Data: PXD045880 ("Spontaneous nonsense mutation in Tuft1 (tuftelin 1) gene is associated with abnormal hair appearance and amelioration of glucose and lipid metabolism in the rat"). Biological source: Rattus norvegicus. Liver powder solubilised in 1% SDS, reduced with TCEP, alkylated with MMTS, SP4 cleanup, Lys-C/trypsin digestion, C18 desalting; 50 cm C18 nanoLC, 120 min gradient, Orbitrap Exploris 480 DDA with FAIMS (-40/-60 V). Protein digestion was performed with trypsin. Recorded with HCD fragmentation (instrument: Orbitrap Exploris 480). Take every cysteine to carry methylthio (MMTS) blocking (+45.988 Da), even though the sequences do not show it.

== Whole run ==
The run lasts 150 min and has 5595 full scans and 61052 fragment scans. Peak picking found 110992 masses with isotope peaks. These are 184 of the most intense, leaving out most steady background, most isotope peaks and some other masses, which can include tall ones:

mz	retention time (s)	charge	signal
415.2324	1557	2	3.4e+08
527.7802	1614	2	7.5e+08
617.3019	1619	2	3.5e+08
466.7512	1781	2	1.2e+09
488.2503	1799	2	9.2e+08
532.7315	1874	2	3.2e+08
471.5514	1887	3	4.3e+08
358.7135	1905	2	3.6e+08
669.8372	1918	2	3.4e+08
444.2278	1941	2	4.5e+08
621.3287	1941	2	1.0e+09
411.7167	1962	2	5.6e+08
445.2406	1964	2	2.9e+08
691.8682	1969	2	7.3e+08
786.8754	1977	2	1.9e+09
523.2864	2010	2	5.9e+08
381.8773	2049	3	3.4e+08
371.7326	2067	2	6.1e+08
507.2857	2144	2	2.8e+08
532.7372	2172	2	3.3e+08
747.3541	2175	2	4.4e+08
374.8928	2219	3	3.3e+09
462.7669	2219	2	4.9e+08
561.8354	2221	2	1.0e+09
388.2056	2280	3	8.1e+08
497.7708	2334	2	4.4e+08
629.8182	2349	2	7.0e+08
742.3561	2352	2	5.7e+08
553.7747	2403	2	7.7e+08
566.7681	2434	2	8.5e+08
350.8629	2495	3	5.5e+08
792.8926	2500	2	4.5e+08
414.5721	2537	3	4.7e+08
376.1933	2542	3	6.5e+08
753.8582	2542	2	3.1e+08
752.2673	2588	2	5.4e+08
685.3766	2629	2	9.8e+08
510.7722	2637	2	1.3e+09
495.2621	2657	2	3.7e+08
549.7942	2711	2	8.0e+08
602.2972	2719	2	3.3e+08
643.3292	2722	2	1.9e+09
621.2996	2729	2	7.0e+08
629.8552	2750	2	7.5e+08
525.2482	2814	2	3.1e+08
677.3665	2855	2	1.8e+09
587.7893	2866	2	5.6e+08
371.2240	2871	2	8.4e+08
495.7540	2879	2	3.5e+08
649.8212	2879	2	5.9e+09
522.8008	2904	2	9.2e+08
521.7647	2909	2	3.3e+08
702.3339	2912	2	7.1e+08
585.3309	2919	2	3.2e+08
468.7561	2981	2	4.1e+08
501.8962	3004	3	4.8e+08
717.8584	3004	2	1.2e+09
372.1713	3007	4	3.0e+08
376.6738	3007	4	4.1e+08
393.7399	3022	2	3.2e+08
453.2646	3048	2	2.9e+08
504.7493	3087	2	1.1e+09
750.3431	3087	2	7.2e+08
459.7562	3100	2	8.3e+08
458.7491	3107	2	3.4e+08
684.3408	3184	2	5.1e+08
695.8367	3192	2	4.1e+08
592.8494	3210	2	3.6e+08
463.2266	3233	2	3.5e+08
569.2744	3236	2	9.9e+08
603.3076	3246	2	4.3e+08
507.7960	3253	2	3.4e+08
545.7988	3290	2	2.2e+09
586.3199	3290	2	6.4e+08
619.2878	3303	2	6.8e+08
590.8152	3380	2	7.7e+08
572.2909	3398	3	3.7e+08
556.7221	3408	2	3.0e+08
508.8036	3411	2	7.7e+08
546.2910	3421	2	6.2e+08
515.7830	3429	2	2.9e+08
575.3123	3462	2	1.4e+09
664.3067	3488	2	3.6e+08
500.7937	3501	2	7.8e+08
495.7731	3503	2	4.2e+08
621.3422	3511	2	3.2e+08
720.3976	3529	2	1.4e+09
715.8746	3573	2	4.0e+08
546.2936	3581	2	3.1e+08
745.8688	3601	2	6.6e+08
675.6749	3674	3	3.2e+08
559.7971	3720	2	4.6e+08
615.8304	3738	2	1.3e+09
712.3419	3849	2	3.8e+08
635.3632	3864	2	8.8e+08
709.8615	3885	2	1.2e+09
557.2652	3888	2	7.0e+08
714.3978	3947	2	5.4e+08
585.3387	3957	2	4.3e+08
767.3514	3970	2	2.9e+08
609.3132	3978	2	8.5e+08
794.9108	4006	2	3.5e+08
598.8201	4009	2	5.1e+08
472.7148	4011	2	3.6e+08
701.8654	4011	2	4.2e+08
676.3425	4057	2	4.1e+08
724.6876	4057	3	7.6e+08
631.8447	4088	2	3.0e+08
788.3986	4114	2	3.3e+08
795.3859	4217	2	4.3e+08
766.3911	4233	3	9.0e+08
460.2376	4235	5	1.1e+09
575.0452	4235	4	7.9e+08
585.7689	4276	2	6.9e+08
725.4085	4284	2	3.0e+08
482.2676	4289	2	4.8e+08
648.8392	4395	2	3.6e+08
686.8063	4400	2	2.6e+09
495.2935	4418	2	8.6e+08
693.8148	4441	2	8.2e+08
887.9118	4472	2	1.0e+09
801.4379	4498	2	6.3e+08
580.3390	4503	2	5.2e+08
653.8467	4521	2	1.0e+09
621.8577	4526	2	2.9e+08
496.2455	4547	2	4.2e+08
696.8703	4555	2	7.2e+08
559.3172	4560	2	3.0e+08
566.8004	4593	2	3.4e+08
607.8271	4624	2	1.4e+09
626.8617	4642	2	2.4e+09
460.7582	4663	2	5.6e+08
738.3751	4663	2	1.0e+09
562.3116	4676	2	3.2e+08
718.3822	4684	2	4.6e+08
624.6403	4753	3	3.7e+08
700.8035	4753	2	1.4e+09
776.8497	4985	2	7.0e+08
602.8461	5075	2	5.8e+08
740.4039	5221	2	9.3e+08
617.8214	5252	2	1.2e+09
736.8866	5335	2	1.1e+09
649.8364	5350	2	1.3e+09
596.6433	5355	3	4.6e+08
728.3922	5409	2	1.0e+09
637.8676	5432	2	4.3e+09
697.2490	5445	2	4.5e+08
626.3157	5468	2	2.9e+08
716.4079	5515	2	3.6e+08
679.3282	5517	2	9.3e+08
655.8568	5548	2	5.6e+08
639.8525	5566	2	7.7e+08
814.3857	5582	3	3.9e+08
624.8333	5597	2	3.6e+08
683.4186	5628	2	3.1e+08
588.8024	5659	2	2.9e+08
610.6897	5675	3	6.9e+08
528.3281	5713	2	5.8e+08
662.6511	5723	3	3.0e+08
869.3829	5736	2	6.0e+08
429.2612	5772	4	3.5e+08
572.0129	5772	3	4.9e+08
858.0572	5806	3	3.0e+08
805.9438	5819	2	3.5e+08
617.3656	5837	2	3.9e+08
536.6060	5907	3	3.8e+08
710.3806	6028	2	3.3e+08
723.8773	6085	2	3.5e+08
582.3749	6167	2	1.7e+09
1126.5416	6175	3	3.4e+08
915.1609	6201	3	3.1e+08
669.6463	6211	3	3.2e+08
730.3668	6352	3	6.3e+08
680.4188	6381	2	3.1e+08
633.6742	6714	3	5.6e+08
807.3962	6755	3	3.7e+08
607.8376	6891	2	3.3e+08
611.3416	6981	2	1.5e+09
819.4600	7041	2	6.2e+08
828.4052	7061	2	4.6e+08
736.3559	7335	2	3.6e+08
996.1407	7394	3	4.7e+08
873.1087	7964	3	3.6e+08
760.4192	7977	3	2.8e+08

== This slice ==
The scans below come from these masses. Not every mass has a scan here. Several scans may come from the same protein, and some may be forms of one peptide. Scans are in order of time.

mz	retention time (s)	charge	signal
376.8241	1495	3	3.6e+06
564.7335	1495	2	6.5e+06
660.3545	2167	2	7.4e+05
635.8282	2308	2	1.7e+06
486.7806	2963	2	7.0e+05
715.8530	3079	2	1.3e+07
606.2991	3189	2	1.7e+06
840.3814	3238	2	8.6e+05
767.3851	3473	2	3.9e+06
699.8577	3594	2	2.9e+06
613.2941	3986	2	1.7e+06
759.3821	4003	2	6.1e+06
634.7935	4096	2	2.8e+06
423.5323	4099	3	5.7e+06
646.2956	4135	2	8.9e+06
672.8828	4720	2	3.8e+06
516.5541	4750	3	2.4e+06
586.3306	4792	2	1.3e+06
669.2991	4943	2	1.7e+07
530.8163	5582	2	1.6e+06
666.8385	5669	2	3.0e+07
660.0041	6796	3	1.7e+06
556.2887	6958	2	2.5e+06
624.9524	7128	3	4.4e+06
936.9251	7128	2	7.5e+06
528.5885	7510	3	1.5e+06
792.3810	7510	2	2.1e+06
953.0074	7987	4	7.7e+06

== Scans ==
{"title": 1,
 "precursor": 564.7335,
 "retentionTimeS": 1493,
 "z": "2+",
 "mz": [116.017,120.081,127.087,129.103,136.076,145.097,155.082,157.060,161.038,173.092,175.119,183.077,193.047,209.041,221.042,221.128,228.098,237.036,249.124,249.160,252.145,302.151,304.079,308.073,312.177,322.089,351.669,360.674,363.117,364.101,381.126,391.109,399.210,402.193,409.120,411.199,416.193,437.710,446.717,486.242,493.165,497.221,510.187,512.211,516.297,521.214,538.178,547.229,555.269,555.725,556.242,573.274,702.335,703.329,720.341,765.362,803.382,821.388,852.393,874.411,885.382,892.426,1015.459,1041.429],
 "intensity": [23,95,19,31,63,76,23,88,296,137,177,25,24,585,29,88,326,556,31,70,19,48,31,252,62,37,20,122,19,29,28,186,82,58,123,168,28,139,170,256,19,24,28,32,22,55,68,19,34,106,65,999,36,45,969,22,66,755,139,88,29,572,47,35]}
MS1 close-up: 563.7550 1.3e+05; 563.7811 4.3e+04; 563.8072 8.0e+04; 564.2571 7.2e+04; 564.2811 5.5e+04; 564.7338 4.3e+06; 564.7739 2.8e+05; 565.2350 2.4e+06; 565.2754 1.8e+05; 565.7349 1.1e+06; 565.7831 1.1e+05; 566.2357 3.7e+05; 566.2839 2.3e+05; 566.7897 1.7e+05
Annotation:
175.12 → y1 +R
312.18 → y2 +H
399.21 → y3 +S
486.24 → y4 +S
573.27 → y5 +S
720.34 → y6 +F
360.67 → y6(2+)
821.39 → y7 +T
411.20 → y7(2+)
892.43 → y8 +A
446.72 → y8(2+)
1041.43 → y9 +C
521.21 → y9(2+)
237.04 → b2 +SC
308.07 → b3 +A
409.12 → b4 +T
556.24 → y5-17
702.34 → y6-18
351.67 → y6-18(2+)
803.38 → y7-18
402.19 → y7-18(2+)
874.41 → y8-18
437.71 → y8-18(2+)
512.21 → y9-18(2+)
391.11 → b4-18
538.18 → b5-18
209.04 → a2
381.13 → a4
555.73 → prec-18(2+)
145.10 → internal-AT-28
155.08 → internal-AT-18
173.09 → internal-AT
193.05 → internal-CA-28
221.04 → internal-CA
221.13 → internal-TF-28
249.12 → internal-TF
304.08 → internal-CAT-18
322.09 → internal-CAT
120.08 → imm(F)
Top hit: SCATFSSSHR - 0.99
Protein: Protein transport protein Sec31A (Sec31a, Q9Z2Q1)

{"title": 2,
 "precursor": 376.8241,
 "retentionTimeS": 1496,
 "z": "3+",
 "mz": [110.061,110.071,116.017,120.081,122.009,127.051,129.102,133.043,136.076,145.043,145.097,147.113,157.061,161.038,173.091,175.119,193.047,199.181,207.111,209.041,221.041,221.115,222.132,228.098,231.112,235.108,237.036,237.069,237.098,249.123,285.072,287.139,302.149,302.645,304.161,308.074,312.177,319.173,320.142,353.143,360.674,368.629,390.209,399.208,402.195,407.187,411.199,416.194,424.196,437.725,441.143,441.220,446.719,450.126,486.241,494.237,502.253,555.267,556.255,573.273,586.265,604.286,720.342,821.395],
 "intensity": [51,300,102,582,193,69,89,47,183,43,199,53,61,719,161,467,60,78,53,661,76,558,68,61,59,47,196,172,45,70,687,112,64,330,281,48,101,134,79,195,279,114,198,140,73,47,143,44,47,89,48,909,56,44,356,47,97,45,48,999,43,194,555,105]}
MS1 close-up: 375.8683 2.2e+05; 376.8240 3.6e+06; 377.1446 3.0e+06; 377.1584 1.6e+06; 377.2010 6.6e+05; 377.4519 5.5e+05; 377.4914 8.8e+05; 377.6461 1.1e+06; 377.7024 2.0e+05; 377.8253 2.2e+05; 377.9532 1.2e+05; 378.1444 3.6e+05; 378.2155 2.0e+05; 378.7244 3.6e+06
Same neutral mass as scan 1, at another charge and at about the same time. The peaks in common include that scan's y3, y4, y5, y6, y6(2+), y7, y7(2+) and y8(2+).
Annotation:
175.12 → y1 +R
312.18 → y2 +H
399.21 → y3 +S
486.24 → y4 +S
573.27 → y5 +S
287.14 → y5(2+)
720.34 → y6 +F
360.67 → y6(2+)
821.40 → y7 +T
411.20 → y7(2+)
446.72 → y8(2+) +A
237.04 → b2 +SC
308.07 → b3 +A
235.11 → y4-17(2+)
555.27 → y5-18
402.20 → y7-18(2+)
209.04 → a2
145.10 → internal-AT-28
173.09 → internal-AT
193.05 → internal-CA-28
221.04 → internal-CA
231.11 → internal-TF-18
249.12 → internal-TF
110.07 → imm(H)
120.08 → imm(F)
Top hit: SCATFSSSHR - 0.99
Protein: Protein transport protein Sec31A (Sec31a, Q9Z2Q1)

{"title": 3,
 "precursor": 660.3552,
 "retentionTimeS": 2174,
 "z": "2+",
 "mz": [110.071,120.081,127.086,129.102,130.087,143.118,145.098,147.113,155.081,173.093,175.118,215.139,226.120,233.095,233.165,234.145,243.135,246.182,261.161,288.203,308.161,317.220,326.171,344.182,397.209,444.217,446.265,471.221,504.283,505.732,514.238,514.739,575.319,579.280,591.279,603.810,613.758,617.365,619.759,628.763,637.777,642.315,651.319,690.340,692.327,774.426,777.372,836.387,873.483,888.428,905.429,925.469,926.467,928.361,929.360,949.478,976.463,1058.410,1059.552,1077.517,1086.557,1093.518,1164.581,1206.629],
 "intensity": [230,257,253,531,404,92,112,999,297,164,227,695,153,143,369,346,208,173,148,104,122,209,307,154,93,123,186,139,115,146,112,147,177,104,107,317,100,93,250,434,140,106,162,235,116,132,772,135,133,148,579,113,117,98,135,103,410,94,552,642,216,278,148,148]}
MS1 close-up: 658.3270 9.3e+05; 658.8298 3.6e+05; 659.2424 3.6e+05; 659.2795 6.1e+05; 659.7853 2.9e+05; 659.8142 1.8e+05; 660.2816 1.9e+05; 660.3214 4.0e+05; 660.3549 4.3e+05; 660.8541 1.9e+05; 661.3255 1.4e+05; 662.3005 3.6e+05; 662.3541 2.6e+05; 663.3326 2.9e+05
Annotation:
147.11 → y1 +K
234.15 → y2 +S
873.48 → y8
1059.55 → y10 +GE
1206.63 → y11 +F
603.81 → y11(2+)
261.16 → b2 +IF
1086.56 → b10
129.10 → y1-18
130.09 → y1-17
233.17 → a2
120.08 → imm(F)
Top hit: IFGEVARPTDSK - 0.90
Protein: Small ribosomal subunit protein mS33 (Mrps33, Q0ZFS4)

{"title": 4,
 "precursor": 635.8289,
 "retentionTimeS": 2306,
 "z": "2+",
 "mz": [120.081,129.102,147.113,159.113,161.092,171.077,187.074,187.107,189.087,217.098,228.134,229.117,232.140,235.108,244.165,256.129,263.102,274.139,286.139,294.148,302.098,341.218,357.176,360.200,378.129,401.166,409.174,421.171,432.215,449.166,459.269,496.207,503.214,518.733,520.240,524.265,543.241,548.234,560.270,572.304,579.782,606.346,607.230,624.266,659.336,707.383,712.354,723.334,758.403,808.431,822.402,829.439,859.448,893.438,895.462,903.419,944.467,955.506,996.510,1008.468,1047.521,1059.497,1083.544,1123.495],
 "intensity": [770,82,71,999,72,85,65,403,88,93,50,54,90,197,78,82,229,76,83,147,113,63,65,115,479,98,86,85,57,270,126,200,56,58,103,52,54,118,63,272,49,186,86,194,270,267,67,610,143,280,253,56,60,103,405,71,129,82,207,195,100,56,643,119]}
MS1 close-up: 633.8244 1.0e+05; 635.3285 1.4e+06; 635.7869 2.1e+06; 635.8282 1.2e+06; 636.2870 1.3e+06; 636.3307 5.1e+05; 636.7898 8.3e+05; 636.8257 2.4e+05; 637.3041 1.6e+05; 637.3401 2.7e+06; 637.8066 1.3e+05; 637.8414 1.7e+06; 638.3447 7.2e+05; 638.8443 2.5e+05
Annotation:
232.14 → y2 +GR
360.20 → y3 +Q
459.27 → y4 +V
707.38 → y6 +TF
808.43 → y7 +T
895.46 → y8 +S
996.51 → y9 +T
1083.54 → y10 +S
187.11 → b2 +SV
274.14 → b3 +S
256.13 → b3-18
357.18 → b4-18
159.11 → a2
161.09 → internal-ST-28
171.08 → internal-ST-18
189.09 → internal-ST
228.13 → internal-VQ
120.08 → imm(F)
Top hit: SVSTSTTFVQGR via the M+1 peak - 0.90
Protein: DnaJ heat shock protein family (Hsp40) member B2 (Dnajb2, A0A8I6A3U5)

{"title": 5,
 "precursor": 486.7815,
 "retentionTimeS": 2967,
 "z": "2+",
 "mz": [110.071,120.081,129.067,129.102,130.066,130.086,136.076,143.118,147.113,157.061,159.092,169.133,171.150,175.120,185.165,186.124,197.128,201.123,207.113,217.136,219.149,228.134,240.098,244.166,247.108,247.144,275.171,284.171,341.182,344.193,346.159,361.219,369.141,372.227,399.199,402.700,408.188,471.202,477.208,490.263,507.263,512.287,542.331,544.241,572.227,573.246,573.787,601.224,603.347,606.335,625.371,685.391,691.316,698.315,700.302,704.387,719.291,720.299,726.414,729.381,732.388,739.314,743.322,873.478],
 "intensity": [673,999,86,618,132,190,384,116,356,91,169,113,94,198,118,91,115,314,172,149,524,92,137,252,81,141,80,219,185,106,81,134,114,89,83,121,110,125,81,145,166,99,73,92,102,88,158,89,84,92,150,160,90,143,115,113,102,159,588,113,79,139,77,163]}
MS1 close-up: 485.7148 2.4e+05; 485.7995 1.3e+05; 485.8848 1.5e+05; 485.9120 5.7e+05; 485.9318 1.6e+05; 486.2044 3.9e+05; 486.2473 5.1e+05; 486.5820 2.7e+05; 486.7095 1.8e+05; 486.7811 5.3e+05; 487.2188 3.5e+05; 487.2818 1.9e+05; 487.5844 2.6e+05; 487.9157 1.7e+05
Annotation:
147.11 → y1 +K
284.17 → y2 +H
399.20 → y3 +D
512.29 → y4 +L
625.37 → y5 +L
726.41 → y6 +T
873.48 → y7 +F
247.14 → b2 +VF
129.10 → y1-18
130.09 → y1-17
219.15 → a2
110.07 → imm(H)
120.08 → imm(F)
Top hit: VFTLLDHK - 0.99
Protein: Peptidoglycan recognition protein 2 (Pglyrp2, M0R485)

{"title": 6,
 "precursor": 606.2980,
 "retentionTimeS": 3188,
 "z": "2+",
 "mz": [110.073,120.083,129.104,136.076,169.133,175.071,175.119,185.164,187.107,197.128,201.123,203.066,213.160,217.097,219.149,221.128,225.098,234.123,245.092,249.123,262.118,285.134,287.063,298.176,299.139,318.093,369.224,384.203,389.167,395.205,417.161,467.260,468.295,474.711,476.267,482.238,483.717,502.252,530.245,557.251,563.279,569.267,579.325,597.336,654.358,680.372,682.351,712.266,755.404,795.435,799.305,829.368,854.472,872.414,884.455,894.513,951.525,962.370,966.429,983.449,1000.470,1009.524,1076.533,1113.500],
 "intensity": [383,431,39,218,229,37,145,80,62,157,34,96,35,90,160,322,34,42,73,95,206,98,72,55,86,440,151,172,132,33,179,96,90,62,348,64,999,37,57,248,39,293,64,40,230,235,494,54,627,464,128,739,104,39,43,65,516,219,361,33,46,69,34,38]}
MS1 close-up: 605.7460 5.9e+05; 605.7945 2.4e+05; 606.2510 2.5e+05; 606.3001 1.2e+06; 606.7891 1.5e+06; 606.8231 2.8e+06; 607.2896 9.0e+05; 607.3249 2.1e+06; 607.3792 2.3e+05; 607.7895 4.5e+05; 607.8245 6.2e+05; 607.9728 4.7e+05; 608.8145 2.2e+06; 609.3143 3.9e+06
Annotation:
175.12 → y1 +R
395.21 → y3 +GY
482.24 → y4 +S
569.27 → y5 +S
285.13 → y5(2+)
682.35 → y6 +L
795.44 → y7 +I
1009.52 → y9 +DV
203.07 → b2 +SD
318.09 → b3 +D
417.16 → b4 +V
530.25 → b5 +I
175.07 → a2
389.17 → a4
502.25 → a5
136.08 → imm(Y)
Top hit: SDDVILSSGYR - 0.99
Protein: Acyl-coenzyme A synthetase ACSM3, mitochondrial (Acsm3, Q6SKG1)
Likely interfering peptide: FNPVTGEVPPR (2+), giving b2 262.12, y3 369.22, y4 468.30, y5 597.34, y6 654.36, y7 755.40, y8 854.47, y9 951.53

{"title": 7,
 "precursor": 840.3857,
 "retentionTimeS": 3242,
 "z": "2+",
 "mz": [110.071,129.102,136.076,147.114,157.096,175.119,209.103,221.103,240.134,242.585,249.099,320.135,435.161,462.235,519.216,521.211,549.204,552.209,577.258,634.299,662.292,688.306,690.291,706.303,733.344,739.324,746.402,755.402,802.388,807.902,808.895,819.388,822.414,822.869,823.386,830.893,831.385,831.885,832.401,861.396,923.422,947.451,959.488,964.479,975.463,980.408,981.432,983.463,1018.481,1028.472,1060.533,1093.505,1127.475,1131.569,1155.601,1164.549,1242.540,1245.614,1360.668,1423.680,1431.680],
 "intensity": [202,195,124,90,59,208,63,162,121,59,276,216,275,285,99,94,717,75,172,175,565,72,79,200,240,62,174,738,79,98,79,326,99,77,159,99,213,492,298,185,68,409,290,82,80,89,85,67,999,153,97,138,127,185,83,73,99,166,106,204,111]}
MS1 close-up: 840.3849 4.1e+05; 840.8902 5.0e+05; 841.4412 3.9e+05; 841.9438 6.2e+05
Annotation:
175.12 → y1 +R
462.24 → y4 +TGE
577.26 → y5 +D
706.30 → y6 +E
819.39 → y7 +L
947.45 → y8 +Q
1018.48 → y9 +A
1131.57 → y10 +I
1245.61 → y11 +N
1431.68 → y13 +AD
249.10 → b2 +(-17.03)-QH
320.14 → b3 +A
435.16 → b4 +D
549.20 → b5 +N
662.29 → b6 +I
861.40 → b8 +AQ
221.10 → a2
521.21 → a5
634.30 → a6
831.39 → prec-18(2+)
831.89 → prec-17(2+)
209.10 → internal-HA
110.07 → imm(H)
Top hit: (-17.03)-QHADNIAQLEDTGER - 0.99
Protein: Trim14 protein (Trim14, B2RYH2)

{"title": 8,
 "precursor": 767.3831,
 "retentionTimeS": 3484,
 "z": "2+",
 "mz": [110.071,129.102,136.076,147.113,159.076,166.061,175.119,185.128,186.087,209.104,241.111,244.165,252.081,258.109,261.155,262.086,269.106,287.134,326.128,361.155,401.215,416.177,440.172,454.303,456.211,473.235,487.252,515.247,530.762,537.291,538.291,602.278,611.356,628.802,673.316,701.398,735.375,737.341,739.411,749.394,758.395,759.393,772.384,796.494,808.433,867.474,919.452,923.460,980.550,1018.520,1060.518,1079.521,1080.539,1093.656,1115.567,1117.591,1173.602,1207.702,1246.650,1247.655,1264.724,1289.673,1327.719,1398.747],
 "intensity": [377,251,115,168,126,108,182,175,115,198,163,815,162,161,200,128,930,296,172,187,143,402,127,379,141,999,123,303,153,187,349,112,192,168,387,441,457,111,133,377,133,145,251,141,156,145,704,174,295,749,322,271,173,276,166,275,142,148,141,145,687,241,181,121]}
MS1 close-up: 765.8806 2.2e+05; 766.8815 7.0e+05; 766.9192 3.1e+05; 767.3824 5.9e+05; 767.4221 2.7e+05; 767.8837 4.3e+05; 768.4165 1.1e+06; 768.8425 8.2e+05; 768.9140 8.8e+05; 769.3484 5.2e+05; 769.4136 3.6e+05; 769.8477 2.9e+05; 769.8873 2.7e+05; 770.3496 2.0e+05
Annotation:
175.12 → y1 +R
808.43 → y7
923.46 → y8 +D
1060.52 → y9 +H
530.76 → y9(2+)
1173.60 → y10 +L
262.09 → b2 +M(+15.99)N
361.16 → b3 +V
735.38 → prec-64(2+)
110.07 → imm(H)
Top hit: M(+15.99)NVLHDFGIQSTR - 0.90
Protein: Glucose-6-phosphatase catalytic subunit 1 (G6pc1, P43428)
Likely interfering peptide: TGQEVVFVAEPDNK (2+), giving y1 147.11, b2 159.08, y2 261.16, b3 287.13, b4 416.18, y4 473.24, b5 515.25, y5 602.28, y6 673.32, y7 772.38, y8 919.45, y9 1018.52, y10 1117.59

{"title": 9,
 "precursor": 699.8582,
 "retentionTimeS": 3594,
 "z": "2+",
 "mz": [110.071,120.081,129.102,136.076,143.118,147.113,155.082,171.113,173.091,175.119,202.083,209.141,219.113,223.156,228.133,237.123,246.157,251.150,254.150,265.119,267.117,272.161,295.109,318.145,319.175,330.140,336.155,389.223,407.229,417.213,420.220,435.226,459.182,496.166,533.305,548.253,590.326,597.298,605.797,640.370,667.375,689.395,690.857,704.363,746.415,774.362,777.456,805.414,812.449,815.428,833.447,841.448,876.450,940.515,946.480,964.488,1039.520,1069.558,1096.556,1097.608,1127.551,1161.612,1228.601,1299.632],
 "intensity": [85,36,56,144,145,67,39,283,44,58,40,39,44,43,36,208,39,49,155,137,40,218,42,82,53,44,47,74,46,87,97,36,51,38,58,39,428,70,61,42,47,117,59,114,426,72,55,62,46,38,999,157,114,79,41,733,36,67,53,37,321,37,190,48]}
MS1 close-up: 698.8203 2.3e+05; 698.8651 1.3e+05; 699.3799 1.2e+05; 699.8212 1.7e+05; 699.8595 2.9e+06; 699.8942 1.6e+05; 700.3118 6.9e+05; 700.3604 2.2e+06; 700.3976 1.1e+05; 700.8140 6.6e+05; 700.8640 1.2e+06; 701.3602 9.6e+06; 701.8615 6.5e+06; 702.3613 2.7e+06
Annotation:
175.12 → y1 +R
319.18 → y3 +GS
420.22 → y4 +T
533.31 → y5 +L
590.33 → y6 +G
689.40 → y7 +V
746.42 → y8 +G
833.45 → y9 +S
964.49 → y10 +M
1127.55 → y11 +Y
1228.60 → y12 +T
1299.63 → y13 +A
171.11 → b2 +VA
272.16 → b3 +T
435.23 → b4 +Y
946.48 → y10-18
605.80 → y12-18(2+)
254.15 → b3-18
417.21 → b4-18
548.25 → b5-18
143.12 → a2
407.23 → a4
690.86 → prec-18(2+)
155.08 → internal-AT-18
173.09 → internal-AT
237.12 → internal-TY-28
265.12 → internal-TY
267.12 → internal-YM-28
295.11 → internal-YM
318.15 → internal-ATY-18
336.16 → internal-ATY
136.08 → imm(Y)
Top hit: VATYMSGVGLTGSR - 0.99
Protein: Uridine diphosphate glucose pyrophosphatase NUDT14 (Nudt14, D4A1D4)

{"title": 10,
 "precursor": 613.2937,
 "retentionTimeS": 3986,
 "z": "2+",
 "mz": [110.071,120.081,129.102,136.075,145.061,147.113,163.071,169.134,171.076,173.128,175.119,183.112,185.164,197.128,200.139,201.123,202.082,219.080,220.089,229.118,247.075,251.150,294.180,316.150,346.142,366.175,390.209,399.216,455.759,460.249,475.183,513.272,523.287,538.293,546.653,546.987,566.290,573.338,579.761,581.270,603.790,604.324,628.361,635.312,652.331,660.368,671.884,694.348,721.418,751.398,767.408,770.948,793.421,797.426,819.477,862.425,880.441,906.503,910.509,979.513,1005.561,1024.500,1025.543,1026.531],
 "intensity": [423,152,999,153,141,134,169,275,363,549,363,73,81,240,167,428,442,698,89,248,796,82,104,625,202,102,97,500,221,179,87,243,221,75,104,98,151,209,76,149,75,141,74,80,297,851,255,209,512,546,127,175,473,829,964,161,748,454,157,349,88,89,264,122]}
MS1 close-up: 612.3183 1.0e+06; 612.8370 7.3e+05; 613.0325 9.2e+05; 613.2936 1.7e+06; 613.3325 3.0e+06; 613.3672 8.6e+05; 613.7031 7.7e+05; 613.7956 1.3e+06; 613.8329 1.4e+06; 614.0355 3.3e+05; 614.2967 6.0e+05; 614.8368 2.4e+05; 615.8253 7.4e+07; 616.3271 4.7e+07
Annotation:
147.11 → y1 +K
294.18 → y2 +F
523.29 → y4 +TQ
652.33 → y5 +E
751.40 → y6 +V
880.44 → y7 +E
979.51 → y8 +V
247.08 → b2 +DM
346.14 → b3 +V
475.18 → b4 +E
129.10 → y1-18
635.31 → y5-17
862.43 → y7-18
219.08 → a2
120.08 → imm(F)
Top hit: DMVEVETQFK - 0.99
Protein: Endoplasmic reticulum aminopeptidase 1 (Erap1, Q9JJ22)

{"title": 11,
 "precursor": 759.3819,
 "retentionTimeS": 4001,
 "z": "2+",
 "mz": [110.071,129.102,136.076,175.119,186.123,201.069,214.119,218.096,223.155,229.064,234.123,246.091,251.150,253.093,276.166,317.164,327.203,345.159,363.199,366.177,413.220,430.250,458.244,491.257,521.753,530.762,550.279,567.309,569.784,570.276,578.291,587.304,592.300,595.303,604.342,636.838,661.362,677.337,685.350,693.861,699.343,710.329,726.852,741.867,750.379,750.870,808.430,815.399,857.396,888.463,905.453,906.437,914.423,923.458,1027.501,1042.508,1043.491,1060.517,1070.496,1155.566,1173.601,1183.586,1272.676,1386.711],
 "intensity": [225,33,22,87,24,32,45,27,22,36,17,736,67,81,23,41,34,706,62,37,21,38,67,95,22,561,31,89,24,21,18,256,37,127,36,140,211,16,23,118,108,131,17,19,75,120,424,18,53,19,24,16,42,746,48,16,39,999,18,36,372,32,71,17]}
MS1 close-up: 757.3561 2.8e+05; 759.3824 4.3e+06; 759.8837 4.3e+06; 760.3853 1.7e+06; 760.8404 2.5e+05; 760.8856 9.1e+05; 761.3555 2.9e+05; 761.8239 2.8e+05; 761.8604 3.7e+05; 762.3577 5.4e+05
Relative to scan 8, the neutral mass is about 16.00 Da lighter. The peaks in common include that scan's y1, y7, y8, y9, y9(2+) and y10. Moved by the same mass: scan 8's b2 to 246.09, b3 to 345.16.
Annotation:
175.12 → y1 +R
276.17 → y2 +T
363.20 → y3 +S
491.26 → y4 +Q
604.34 → y5 +I
661.36 → y6 +G
808.43 → y7 +F
923.46 → y8 +D
1060.52 → y9 +H
530.76 → y9(2+)
1173.60 → y10 +L
587.30 → y10(2+)
1272.68 → y11 +V
636.84 → y11(2+)
1386.71 → y12 +N
693.86 → y12(2+)
246.09 → b2 +MN
345.16 → b3 +V
458.24 → b4 +L
595.30 → b5 +H
710.33 → b6 +D
857.40 → b7 +F
914.42 → b8 +G
1027.50 → b9 +I
1155.57 → b10 +Q
905.45 → y8-18
906.44 → y8-17
1042.51 → y9-18
1043.49 → y9-17
521.75 → y9-18(2+)
685.35 → y12-17(2+)
229.06 → b2-17
218.10 → a2
317.16 → a3
430.25 → a4
567.31 → a5
750.38 → prec-18(2+)
750.87 → prec-17(2+)
186.12 → internal-NV-28
214.12 → internal-NV
223.16 → internal-LH-28
251.15 → internal-LH
253.09 → internal-HD
327.20 → internal-NVL
366.18 → internal-LHD
110.07 → imm(H)
Top hit: MNVLHDFGIQSTR - 0.99
Protein: Glucose-6-phosphatase catalytic subunit 1 (G6pc1, P43428)

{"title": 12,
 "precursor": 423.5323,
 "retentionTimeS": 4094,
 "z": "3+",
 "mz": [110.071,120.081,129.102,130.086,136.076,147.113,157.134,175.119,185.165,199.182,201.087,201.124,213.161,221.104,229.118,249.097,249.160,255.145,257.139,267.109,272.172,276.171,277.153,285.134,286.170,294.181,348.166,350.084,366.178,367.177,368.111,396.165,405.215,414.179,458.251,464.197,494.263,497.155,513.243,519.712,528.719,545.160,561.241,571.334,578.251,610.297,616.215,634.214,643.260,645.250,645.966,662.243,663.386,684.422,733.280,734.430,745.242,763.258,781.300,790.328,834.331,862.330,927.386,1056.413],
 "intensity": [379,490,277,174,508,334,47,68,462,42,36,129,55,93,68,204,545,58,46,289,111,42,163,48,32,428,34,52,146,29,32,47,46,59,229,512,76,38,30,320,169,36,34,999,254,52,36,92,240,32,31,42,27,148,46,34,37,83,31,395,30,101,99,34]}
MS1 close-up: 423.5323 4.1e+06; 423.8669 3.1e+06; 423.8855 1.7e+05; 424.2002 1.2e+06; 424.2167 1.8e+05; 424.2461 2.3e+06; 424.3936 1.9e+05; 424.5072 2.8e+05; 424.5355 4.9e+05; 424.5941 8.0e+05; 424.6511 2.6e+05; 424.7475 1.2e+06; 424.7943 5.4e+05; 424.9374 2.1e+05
Annotation:
147.11 → y1 +K
294.18 → y2 +F
494.26 → y4 +AE
643.26 → y5 +C
790.33 → y6 +F
927.39 → y7 +H
464.20 → y7(2+)
528.72 → y8(2+) +E
578.25 → y9(2+) +V
213.16 → b2 +LV
129.10 → y1-18
130.09 → y1-17
276.17 → y2-18
277.15 → y2-17
405.22 → y3-18
519.71 → y8-18(2+)
185.17 → a2
201.09 → internal-AE
201.12 → internal-VE-28
229.12 → internal-VE
249.10 → internal-EH-18
257.14 → internal-HF-28
267.11 → internal-EH
285.13 → internal-HF
348.17 → internal-VEH-18
350.08 → internal-CAE
366.18 → internal-VEH
368.11 → internal-FCA
396.17 → internal-EHF-18
414.18 → internal-EHF
497.16 → internal-FCAE
513.24 → internal-VEHF
110.07 → imm(H)
120.08 → imm(F)
Top hit: LVEHFCAEFK - 0.99
Protein: Heat shock protein 105 kDa (Hsph1, Q66HA8)

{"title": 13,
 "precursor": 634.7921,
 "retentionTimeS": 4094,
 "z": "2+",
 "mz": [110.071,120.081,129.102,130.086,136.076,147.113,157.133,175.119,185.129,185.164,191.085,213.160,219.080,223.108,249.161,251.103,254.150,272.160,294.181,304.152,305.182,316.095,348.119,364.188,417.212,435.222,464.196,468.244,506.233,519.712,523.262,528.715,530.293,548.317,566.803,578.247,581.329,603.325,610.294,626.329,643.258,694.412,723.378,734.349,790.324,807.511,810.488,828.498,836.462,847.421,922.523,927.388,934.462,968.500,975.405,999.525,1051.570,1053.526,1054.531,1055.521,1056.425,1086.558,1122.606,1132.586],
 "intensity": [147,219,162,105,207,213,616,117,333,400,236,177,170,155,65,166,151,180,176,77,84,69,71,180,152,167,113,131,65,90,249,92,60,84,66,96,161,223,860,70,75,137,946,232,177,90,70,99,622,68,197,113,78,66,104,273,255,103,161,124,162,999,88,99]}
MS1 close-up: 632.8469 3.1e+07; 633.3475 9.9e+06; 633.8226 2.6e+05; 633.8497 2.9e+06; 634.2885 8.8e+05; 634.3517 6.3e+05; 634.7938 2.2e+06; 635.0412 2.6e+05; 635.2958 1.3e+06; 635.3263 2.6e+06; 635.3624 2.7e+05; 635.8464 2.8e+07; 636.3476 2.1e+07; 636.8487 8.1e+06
Same neutral mass as scan 12, at another charge and at about the same time. Recurring here: scan 12's y1, y2, y5, y6, y7, y7(2+), y8(2+) and y9(2+).
Annotation:
147.11 → y1 +K
294.18 → y2 +F
643.26 → y5 +CAE
790.32 → y6 +F
927.39 → y7 +H
464.20 → y7(2+)
1056.43 → y8 +E
528.72 → y8(2+)
578.25 → y9(2+) +V
213.16 → b2 +LV
626.33 → b5 +EHF
975.41 → b8 +CAE
129.10 → y1-18
130.09 → y1-17
519.71 → y8-18(2+)
185.16 → a2
110.07 → imm(H)
120.08 → imm(F)
Top hit: LVEHFCAEFK - 0.99
Protein: Heat shock protein 105 kDa (Hsph1, Q66HA8)

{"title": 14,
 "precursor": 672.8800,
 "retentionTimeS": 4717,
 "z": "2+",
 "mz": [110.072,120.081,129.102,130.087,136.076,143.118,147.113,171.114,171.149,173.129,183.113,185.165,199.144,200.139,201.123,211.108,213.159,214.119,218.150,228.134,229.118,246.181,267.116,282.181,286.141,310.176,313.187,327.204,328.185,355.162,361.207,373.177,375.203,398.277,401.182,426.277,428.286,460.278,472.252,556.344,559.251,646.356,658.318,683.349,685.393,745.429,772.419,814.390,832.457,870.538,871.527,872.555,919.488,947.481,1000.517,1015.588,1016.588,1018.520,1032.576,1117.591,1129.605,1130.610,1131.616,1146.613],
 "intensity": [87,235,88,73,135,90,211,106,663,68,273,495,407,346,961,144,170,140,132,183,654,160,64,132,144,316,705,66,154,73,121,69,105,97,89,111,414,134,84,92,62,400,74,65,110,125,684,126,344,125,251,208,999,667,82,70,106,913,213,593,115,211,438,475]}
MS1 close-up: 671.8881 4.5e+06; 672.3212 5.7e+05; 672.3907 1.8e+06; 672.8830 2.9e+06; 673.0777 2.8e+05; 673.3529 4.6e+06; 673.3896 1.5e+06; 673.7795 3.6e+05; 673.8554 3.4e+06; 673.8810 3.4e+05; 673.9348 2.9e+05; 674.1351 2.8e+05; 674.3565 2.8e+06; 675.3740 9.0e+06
Annotation:
147.11 → y1 +K
218.15 → y2 +A
428.29 → y4 +PL
556.34 → y5 +Q
685.39 → y6 +E
772.42 → y7 +S
919.49 → y8 +F
1032.58 → y9 +L
1146.61 → y10 +N
199.14 → b2 +VV
313.19 → b3 +N
129.10 → y1-18
130.09 → y1-17
200.14 → y2-18
201.12 → y2-17
171.15 → a2
214.12 → internal-VN
228.13 → internal-NL
282.18 → internal-PLA
327.20 → internal-VNL
355.16 → internal-EQP
375.20 → internal-NLF
120.08 → imm(F)
Top hit: VVNLFSEQPLAK - 0.99
Protein: Small ribosomal subunit protein mS33 (Mrps33, Q0ZFS4)
Likely interfering peptide: EVVADSVWVDVK (2+), giving b2 229.12, y2 246.18, b3 328.19, y3 361.21, y4 460.28, y5 646.36, y6 745.43, y7 832.46, y8 947.48, y9 1018.52, y10 1117.59

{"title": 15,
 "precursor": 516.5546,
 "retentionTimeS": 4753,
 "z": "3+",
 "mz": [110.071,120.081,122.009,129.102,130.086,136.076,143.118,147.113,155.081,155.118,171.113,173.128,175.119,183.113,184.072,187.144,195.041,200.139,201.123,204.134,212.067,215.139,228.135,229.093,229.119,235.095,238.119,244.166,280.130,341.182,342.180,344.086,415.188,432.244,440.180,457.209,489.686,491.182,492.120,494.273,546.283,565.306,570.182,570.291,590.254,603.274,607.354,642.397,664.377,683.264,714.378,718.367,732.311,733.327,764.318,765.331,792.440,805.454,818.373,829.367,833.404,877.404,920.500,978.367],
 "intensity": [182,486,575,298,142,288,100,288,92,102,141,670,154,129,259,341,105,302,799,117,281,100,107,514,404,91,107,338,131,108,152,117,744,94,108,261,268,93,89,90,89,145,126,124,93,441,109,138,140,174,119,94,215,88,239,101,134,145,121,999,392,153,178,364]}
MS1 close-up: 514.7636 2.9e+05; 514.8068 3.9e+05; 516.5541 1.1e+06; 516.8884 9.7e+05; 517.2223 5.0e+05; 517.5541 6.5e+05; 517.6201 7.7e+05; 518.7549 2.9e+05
Annotation:
147.11 → y1 +K
603.27 → y5
732.31 → y6 +E
829.37 → y7 +P
415.19 → y7(2+)
978.37 → y8 +C
489.69 → y8(2+)
229.09 → b2 +NN
342.18 → b3 +I
457.21 → b4 +D
570.29 → b5 +I
129.10 → y1-18
130.09 → y1-17
212.07 → b2-17
440.18 → b4-17
344.09 → internal-CGH
570.18 → internal-PECGH
683.26 → internal-PECGHL
110.07 → imm(H)
Top hit: NNIDICPECGHLK - 0.99
Protein: Large ribosomal subunit protein bL32m (Mrpl32, D4AEG6)

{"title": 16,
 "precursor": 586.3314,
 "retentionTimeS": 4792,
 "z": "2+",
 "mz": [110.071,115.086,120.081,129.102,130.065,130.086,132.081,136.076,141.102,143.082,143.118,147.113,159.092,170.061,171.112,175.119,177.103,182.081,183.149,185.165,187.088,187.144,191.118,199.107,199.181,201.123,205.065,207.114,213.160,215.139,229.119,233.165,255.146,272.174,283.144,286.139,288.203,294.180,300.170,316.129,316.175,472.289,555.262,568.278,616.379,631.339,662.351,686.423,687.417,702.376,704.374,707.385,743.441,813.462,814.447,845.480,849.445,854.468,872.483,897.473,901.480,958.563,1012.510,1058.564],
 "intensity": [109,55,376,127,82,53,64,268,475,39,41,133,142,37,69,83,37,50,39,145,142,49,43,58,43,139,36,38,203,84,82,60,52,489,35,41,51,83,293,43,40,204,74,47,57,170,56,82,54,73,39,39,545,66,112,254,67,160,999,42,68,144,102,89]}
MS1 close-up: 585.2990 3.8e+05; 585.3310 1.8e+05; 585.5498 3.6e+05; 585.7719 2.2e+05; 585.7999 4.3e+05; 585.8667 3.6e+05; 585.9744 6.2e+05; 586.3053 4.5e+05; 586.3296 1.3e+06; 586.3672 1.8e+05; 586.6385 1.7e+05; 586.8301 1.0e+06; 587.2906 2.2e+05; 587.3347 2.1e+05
Annotation:
175.12 → y1 +R
272.17 → y2 +P
472.29 → y4 +SI
686.42 → y6 +TI
743.44 → y7 +G
872.48 → y8 +E
1058.56 → y9 +W
300.17 → b2 +LW
255.15 → y2-17
854.47 → y8-18
159.09 → imm(W)
Top hit: LWEGTISIPR - 0.99
Protein: Trim14 protein (Trim14, B2RYH2)
Likely interfering peptide: VLITGATGLLGR (2+), giving b2 213.16, y6 616.38, y7 687.42, y9 845.48, y10 958.56

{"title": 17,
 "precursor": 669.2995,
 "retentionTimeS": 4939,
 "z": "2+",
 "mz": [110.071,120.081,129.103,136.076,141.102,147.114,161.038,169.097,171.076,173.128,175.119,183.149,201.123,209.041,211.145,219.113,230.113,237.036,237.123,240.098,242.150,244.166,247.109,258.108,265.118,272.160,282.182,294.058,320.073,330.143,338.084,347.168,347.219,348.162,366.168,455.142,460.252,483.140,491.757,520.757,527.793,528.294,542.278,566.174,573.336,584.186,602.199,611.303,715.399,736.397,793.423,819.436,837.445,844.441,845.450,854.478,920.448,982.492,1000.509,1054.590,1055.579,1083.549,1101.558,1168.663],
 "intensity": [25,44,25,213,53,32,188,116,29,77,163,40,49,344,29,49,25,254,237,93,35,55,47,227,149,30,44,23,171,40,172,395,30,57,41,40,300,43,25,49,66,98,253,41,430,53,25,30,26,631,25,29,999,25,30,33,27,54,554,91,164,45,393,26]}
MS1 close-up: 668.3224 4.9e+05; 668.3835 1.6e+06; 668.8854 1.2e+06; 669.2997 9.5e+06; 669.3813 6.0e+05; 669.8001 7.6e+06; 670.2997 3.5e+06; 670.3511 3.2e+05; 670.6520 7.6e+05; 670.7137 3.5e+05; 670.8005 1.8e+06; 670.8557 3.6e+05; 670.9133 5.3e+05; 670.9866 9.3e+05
Annotation:
175.12 → y1 +R
347.17 → y3 +GD
460.25 → y4 +L
573.34 → y5 +L
736.40 → y6 +Y
837.45 → y7 +T
1000.51 → y8 +Y
1101.56 → y9 +T
237.04 → b2 +SC
338.08 → b3 +T
602.20 → b5 +YT
330.14 → y3-17
819.44 → y7-18
982.49 → y8-18
491.76 → y8-18(2+)
1083.55 → y9-18
542.28 → y9-18(2+)
320.07 → b3-18
483.14 → b4-18
584.19 → b5-18
209.04 → a2
237.12 → internal-TY-28
247.11 → internal-TY-18
265.12 → internal-TY
366.17 → internal-TYT
136.08 → imm(Y)
Top hit: SCTYTYLLGDR - 0.99
Protein: Persulfide dioxygenase ETHE1, mitochondrial (Ethe1, A6J903)

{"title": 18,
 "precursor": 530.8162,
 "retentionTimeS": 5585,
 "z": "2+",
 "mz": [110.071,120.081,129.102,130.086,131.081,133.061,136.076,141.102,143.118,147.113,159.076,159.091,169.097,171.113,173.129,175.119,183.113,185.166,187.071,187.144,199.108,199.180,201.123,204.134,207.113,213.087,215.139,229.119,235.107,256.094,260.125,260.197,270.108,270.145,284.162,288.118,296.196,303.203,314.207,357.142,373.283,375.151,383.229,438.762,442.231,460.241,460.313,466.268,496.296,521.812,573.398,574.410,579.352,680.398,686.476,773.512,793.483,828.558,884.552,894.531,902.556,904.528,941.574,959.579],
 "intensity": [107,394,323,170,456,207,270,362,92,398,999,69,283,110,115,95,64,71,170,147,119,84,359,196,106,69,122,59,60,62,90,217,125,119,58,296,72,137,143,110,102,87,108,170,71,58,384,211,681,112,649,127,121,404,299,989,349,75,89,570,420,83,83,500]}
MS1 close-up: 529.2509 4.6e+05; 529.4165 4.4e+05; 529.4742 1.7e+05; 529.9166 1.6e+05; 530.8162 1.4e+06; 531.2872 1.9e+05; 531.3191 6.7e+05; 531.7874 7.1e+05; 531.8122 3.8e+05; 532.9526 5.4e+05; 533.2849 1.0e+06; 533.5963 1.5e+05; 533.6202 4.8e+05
Annotation:
147.11 → y1 +K
260.20 → y2 +L
373.28 → y3 +L
460.31 → y4 +S
573.40 → y5 +L
686.48 → y6 +I
773.51 → y7 +S
902.56 → y8 +E
959.58 → y9 +G
159.08 → b2 +TG
288.12 → b3 +E
375.15 → b4 +S
129.10 → y1-18
130.09 → y1-17
884.55 → y8-18
941.57 → y9-18
270.11 → b3-18
357.14 → b4-18
131.08 → a2
260.13 → a3
521.81 → prec-18(2+)
173.13 → internal-SI-28
183.11 → internal-SI-18
187.07 → internal-GE
201.12 → internal-SI
296.20 → internal-SIL-18
314.21 → internal-SIL
Top hit: TGESILSLLK - 0.99
Protein: Dol-P-Man:Man(5)GlcNAc(2)-PP-Dol alpha-1,3-mannosyltransferase (Alg3, F1M8K7)

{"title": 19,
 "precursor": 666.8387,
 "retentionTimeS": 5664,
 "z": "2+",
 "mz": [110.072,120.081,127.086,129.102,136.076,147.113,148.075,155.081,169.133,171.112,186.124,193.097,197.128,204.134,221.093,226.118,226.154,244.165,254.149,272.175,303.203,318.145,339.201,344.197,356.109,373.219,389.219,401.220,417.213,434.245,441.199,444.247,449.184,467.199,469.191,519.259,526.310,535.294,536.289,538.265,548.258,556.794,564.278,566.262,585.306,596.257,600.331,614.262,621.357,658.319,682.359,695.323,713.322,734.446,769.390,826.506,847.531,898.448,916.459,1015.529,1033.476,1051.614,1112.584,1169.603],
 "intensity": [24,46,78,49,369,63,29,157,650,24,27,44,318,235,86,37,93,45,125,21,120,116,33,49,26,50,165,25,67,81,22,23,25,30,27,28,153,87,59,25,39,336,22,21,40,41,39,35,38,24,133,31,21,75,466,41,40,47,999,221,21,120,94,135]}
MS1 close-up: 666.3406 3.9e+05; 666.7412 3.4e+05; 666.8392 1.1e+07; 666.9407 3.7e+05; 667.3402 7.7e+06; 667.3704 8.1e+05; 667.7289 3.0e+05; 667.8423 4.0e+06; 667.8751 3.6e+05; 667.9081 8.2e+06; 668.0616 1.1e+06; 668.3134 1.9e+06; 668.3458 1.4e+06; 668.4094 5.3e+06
Annotation:
147.11 → y1 +K
204.13 → y2 +G
303.20 → y3 +V
434.25 → y4 +M
535.29 → y5 +T
682.36 → y6 +F
769.39 → y7 +S
916.46 → y8 +F
1015.53 → y9 +V
1112.58 → y10 +P
556.79 → y10(2+)
1169.60 → y11 +G
585.31 → y11(2+)
221.09 → b2 +YG
318.15 → b3 +P
417.21 → b4 +V
564.28 → b5 +F
129.10 → y1-18
186.12 → y2-18
898.45 → y8-18
193.10 → a2
389.22 → a4
536.29 → a5
658.32 → prec-17(2+)
127.09 → internal-GP-28
155.08 → internal-GP
169.13 → internal-PV-28
197.13 → internal-PV
254.15 → internal-GPV
344.20 → internal-PVF
401.22 → internal-GPVF
467.20 → internal-SFTM
120.08 → imm(F)
136.08 → imm(Y)
Top hit: YGPVFSFTMVGK - 0.99
Protein: Lanosterol 14-alpha demethylase (Cyp51a1, Q64654)

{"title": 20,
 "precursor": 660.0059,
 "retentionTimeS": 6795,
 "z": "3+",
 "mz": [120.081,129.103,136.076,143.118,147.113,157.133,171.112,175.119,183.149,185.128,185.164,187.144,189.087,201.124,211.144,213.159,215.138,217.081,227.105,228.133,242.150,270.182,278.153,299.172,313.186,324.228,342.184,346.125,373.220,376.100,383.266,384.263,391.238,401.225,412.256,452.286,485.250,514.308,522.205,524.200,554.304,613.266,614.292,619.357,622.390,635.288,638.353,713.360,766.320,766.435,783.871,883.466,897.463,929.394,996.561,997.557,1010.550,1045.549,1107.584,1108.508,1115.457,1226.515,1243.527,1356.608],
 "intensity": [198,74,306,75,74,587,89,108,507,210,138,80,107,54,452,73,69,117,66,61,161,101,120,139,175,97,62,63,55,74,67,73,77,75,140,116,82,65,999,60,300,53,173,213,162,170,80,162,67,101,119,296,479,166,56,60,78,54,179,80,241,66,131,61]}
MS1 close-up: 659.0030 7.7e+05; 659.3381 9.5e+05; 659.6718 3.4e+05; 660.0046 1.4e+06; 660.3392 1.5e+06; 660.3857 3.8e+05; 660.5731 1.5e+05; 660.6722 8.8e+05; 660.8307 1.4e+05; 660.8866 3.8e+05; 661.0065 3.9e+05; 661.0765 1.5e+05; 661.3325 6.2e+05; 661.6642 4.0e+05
Annotation:
147.11 → y1 +K
522.21 → y4 +PCE
635.29 → y5 +I
929.39 → y7 +YM
1115.46 → y9 +GE
1356.61 → y11 +IQ
783.87 → y13(2+) +PL
185.13 → b2 +AI
242.15 → b3 +G
313.19 → b4 +A
412.26 → b5 +V
622.39 → b7 +PL
129.10 → y1-18
157.13 → a2
384.26 → a5
228.13 → internal-GAV
299.17 → internal-IQG
324.23 → internal-PLI
342.18 → internal-MIP
376.10 → internal-PCE
452.29 → internal-PLIQ
638.35 → internal-PLIQGE
136.08 → imm(Y)
Top hit: AIGAVPLIQGEYMIPCEK - 0.99
Protein: Cathepsin D (Ctsd, P24268)

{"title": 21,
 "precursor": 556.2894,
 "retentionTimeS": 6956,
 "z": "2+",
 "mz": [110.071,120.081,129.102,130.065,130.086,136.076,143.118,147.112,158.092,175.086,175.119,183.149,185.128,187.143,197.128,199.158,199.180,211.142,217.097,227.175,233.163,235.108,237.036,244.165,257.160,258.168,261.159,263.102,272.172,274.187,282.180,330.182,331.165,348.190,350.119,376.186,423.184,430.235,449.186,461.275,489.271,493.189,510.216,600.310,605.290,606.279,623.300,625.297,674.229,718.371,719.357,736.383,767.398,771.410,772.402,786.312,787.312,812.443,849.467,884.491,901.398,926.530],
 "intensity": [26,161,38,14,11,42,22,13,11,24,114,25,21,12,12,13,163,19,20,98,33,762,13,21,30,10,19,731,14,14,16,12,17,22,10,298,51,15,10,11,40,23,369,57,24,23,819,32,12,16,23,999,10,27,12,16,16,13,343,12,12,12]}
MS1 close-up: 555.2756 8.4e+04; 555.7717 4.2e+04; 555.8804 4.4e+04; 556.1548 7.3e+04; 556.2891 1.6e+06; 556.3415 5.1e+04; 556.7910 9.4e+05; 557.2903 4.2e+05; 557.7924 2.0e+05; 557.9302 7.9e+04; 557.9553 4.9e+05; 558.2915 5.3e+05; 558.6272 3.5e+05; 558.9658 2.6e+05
Annotation:
175.12 → y1 +R
274.19 → y2 +V
423.18 → y3 +C
510.22 → y4 +S
623.30 → y5 +L
736.38 → y6 +I
849.47 → y7 +I
263.10 → b2 +DF
376.19 → b3 +I
489.27 → b4 +I
158.09 → y1-17
257.16 → y2-17
493.19 → y4-17
605.29 → y5-18
606.28 → y5-17
718.37 → y6-18
719.36 → y6-17
235.11 → a2
348.19 → a3
461.28 → a4
199.18 → internal-II-28
227.18 → internal-II
233.16 → internal-FI-28
237.04 → internal-SC
261.16 → internal-FI
350.12 → internal-LSC
449.19 → internal-LSCV
120.08 → imm(F)
Top hit: DFIILSCVR - 0.99
Protein: Regulator of nonsense transcripts 1 (Upf1, A0A0U1RS25)

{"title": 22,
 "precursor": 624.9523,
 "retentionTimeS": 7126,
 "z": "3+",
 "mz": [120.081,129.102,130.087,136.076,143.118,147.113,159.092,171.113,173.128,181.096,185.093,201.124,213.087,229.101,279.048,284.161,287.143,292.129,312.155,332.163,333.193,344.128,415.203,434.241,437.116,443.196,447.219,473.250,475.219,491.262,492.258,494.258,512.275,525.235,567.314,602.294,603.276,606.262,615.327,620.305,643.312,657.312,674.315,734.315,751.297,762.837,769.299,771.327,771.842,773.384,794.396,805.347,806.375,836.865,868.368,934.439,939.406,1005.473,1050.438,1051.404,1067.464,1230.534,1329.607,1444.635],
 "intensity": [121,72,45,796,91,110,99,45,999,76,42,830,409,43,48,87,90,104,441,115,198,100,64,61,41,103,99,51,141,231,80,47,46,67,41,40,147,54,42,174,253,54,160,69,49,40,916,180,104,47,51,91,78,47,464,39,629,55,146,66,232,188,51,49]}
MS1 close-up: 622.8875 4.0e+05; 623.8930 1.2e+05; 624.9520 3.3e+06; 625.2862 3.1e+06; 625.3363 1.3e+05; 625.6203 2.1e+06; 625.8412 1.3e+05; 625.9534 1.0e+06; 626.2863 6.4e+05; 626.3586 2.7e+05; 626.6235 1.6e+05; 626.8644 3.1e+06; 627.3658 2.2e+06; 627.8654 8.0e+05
Annotation:
147.11 → y1 +K
333.19 → y2 +W
434.24 → y3 +T
491.26 → y4 +G
620.31 → y5 +E
769.30 → y6 +C
868.37 → y7 +V
939.41 → y8 +A
1067.46 → y9 +Q
1230.53 → y10 +Y
1329.61 → y11 +V
1444.64 → y12 +D
836.87 → y14(2+) +MP
201.12 → b2 +SL
332.16 → b3 +M
643.31 → b6 +PDV
806.38 → b7 +Y
934.44 → b8 +Q
1005.47 → b9 +A
129.10 → y1-18
130.09 → y1-17
473.25 → y4-18
602.29 → y5-18
603.28 → y5-17
751.30 → y6-18
1050.44 → y9-17
525.24 → y9-18(2+)
762.84 → y13-17(2+)
173.13 → a2
143.12 → internal-AV-28
171.11 → internal-AV
185.09 → internal-PD-28
213.09 → internal-PD
229.10 → internal-MP
279.05 → internal-CE
292.13 → internal-YQ
312.16 → internal-PDV
344.13 → internal-MPD
437.12 → internal-CEGT
443.20 → internal-MPDV
475.22 → internal-PDVY
674.32 → internal-PDVYQA
136.08 → imm(Y)
159.09 → imm(W)
Top hit: SLMPDVYQAVCEGTWK - 0.99
Protein: Long-chain fatty acid transport protein 5 (Slc27a5, Q9ES38)

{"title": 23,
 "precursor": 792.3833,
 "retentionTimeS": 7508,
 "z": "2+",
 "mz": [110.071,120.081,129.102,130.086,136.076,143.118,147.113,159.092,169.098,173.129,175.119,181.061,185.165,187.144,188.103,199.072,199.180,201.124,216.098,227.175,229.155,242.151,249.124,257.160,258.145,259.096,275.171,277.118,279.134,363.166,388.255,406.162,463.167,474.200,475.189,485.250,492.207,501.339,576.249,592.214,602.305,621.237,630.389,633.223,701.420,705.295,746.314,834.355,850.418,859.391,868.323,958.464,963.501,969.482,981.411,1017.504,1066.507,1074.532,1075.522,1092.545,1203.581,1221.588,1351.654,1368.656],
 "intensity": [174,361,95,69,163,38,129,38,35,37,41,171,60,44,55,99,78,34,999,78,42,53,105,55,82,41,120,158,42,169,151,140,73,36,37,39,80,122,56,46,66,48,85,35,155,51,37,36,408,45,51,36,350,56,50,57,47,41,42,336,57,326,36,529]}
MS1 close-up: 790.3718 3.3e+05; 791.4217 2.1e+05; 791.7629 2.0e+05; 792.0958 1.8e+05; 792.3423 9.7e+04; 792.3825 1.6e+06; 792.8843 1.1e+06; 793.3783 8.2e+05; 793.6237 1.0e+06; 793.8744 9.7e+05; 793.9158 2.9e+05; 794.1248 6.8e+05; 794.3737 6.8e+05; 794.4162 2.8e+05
Annotation:
147.11 → y1 +K
275.17 → y2 +Q
388.26 → y3 +L
501.34 → y4 +L
630.39 → y5 +E
701.42 → y6 +A
850.42 → y7 +C
963.50 → y8 +L
1092.55 → y9 +E
1221.59 → y10 +E
1368.66 → y11 +F
216.10 → b2 +SQ
363.17 → b3 +F
492.21 → b4 +E
129.10 → y1-18
130.09 → y1-17
257.16 → y2-18
258.15 → y2-17
1074.53 → y9-18
1075.52 → y9-17
1203.58 → y10-18
199.07 → b2-17
474.20 → b4-18
188.10 → a2
199.18 → internal-LL-28
227.18 → internal-LL
242.15 → internal-LQ
249.12 → internal-FE-28
277.12 → internal-FE
406.16 → internal-FEE
463.17 → internal-ELCA
120.08 → imm(F)
Top hit: SQFEELCAELLQK - 0.99
Protein: Heat shock protein 105 kDa (Hsph1, Q66HA8)

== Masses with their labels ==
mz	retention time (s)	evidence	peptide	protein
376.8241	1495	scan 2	SCATFSSSHR	Sec31a
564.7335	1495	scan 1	SCATFSSSHR	Sec31a
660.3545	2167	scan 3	IFGEVARPTDSK	Mrps33
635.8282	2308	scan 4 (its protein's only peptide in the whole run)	SVSTSTTFVQGR via the M+1 peak	Dnajb2 (rests on one peptide)
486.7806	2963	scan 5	VFTLLDHK	Pglyrp2
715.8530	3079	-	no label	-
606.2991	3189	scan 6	SDDVILSSGYR	Acsm3
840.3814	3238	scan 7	(-17.03)-QHADNIAQLEDTGER	Trim14
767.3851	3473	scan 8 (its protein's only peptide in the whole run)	M(+15.99)NVLHDFGIQSTR	G6pc1 (rests on one peptide)
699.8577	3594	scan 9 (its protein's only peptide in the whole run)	VATYMSGVGLTGSR	Nudt14 (rests on one peptide)
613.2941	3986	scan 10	DMVEVETQFK	Erap1
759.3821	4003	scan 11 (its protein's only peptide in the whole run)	MNVLHDFGIQSTR	G6pc1 (rests on one peptide)
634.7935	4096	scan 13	LVEHFCAEFK	Hsph1
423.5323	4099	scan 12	LVEHFCAEFK	Hsph1
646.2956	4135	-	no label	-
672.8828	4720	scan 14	VVNLFSEQPLAK	Mrps33
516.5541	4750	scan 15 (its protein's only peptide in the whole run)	NNIDICPECGHLK	Mrpl32 (rests on one peptide)
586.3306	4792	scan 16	LWEGTISIPR	Trim14
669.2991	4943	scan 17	SCTYTYLLGDR	Ethe1
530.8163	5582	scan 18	TGESILSLLK	Alg3
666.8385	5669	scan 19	YGPVFSFTMVGK	Cyp51a1
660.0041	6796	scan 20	AIGAVPLIQGEYMIPCEK	Ctsd
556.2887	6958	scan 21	DFIILSCVR	Upf1
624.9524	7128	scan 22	SLMPDVYQAVCEGTWK	Slc27a5
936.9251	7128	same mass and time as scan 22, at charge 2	SLMPDVYQAVCEGTWK	Slc27a5
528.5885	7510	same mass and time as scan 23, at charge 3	SQFEELCAELLQK	Hsph1
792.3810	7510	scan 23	SQFEELCAELLQK	Hsph1
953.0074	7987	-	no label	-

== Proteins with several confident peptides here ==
- Scans 3 and 14: 2 peptides of Small ribosomal subunit protein mS33 (Mrps33, Q0ZFS4). These scans cover residues 31-42 and 46-57 of its 119 residues.
- Scans 7 and 16: 2 peptides of Trim14 protein (Trim14, B2RYH2). These scans cover residues 83-97 and 429-438 of its 440 residues.
- Scans 12, 13 and 23: 2 peptides of Heat shock protein 105 kDa (Hsph1, Q66HA8). These scans cover residues 240-249 and 304-316 of its 858 residues.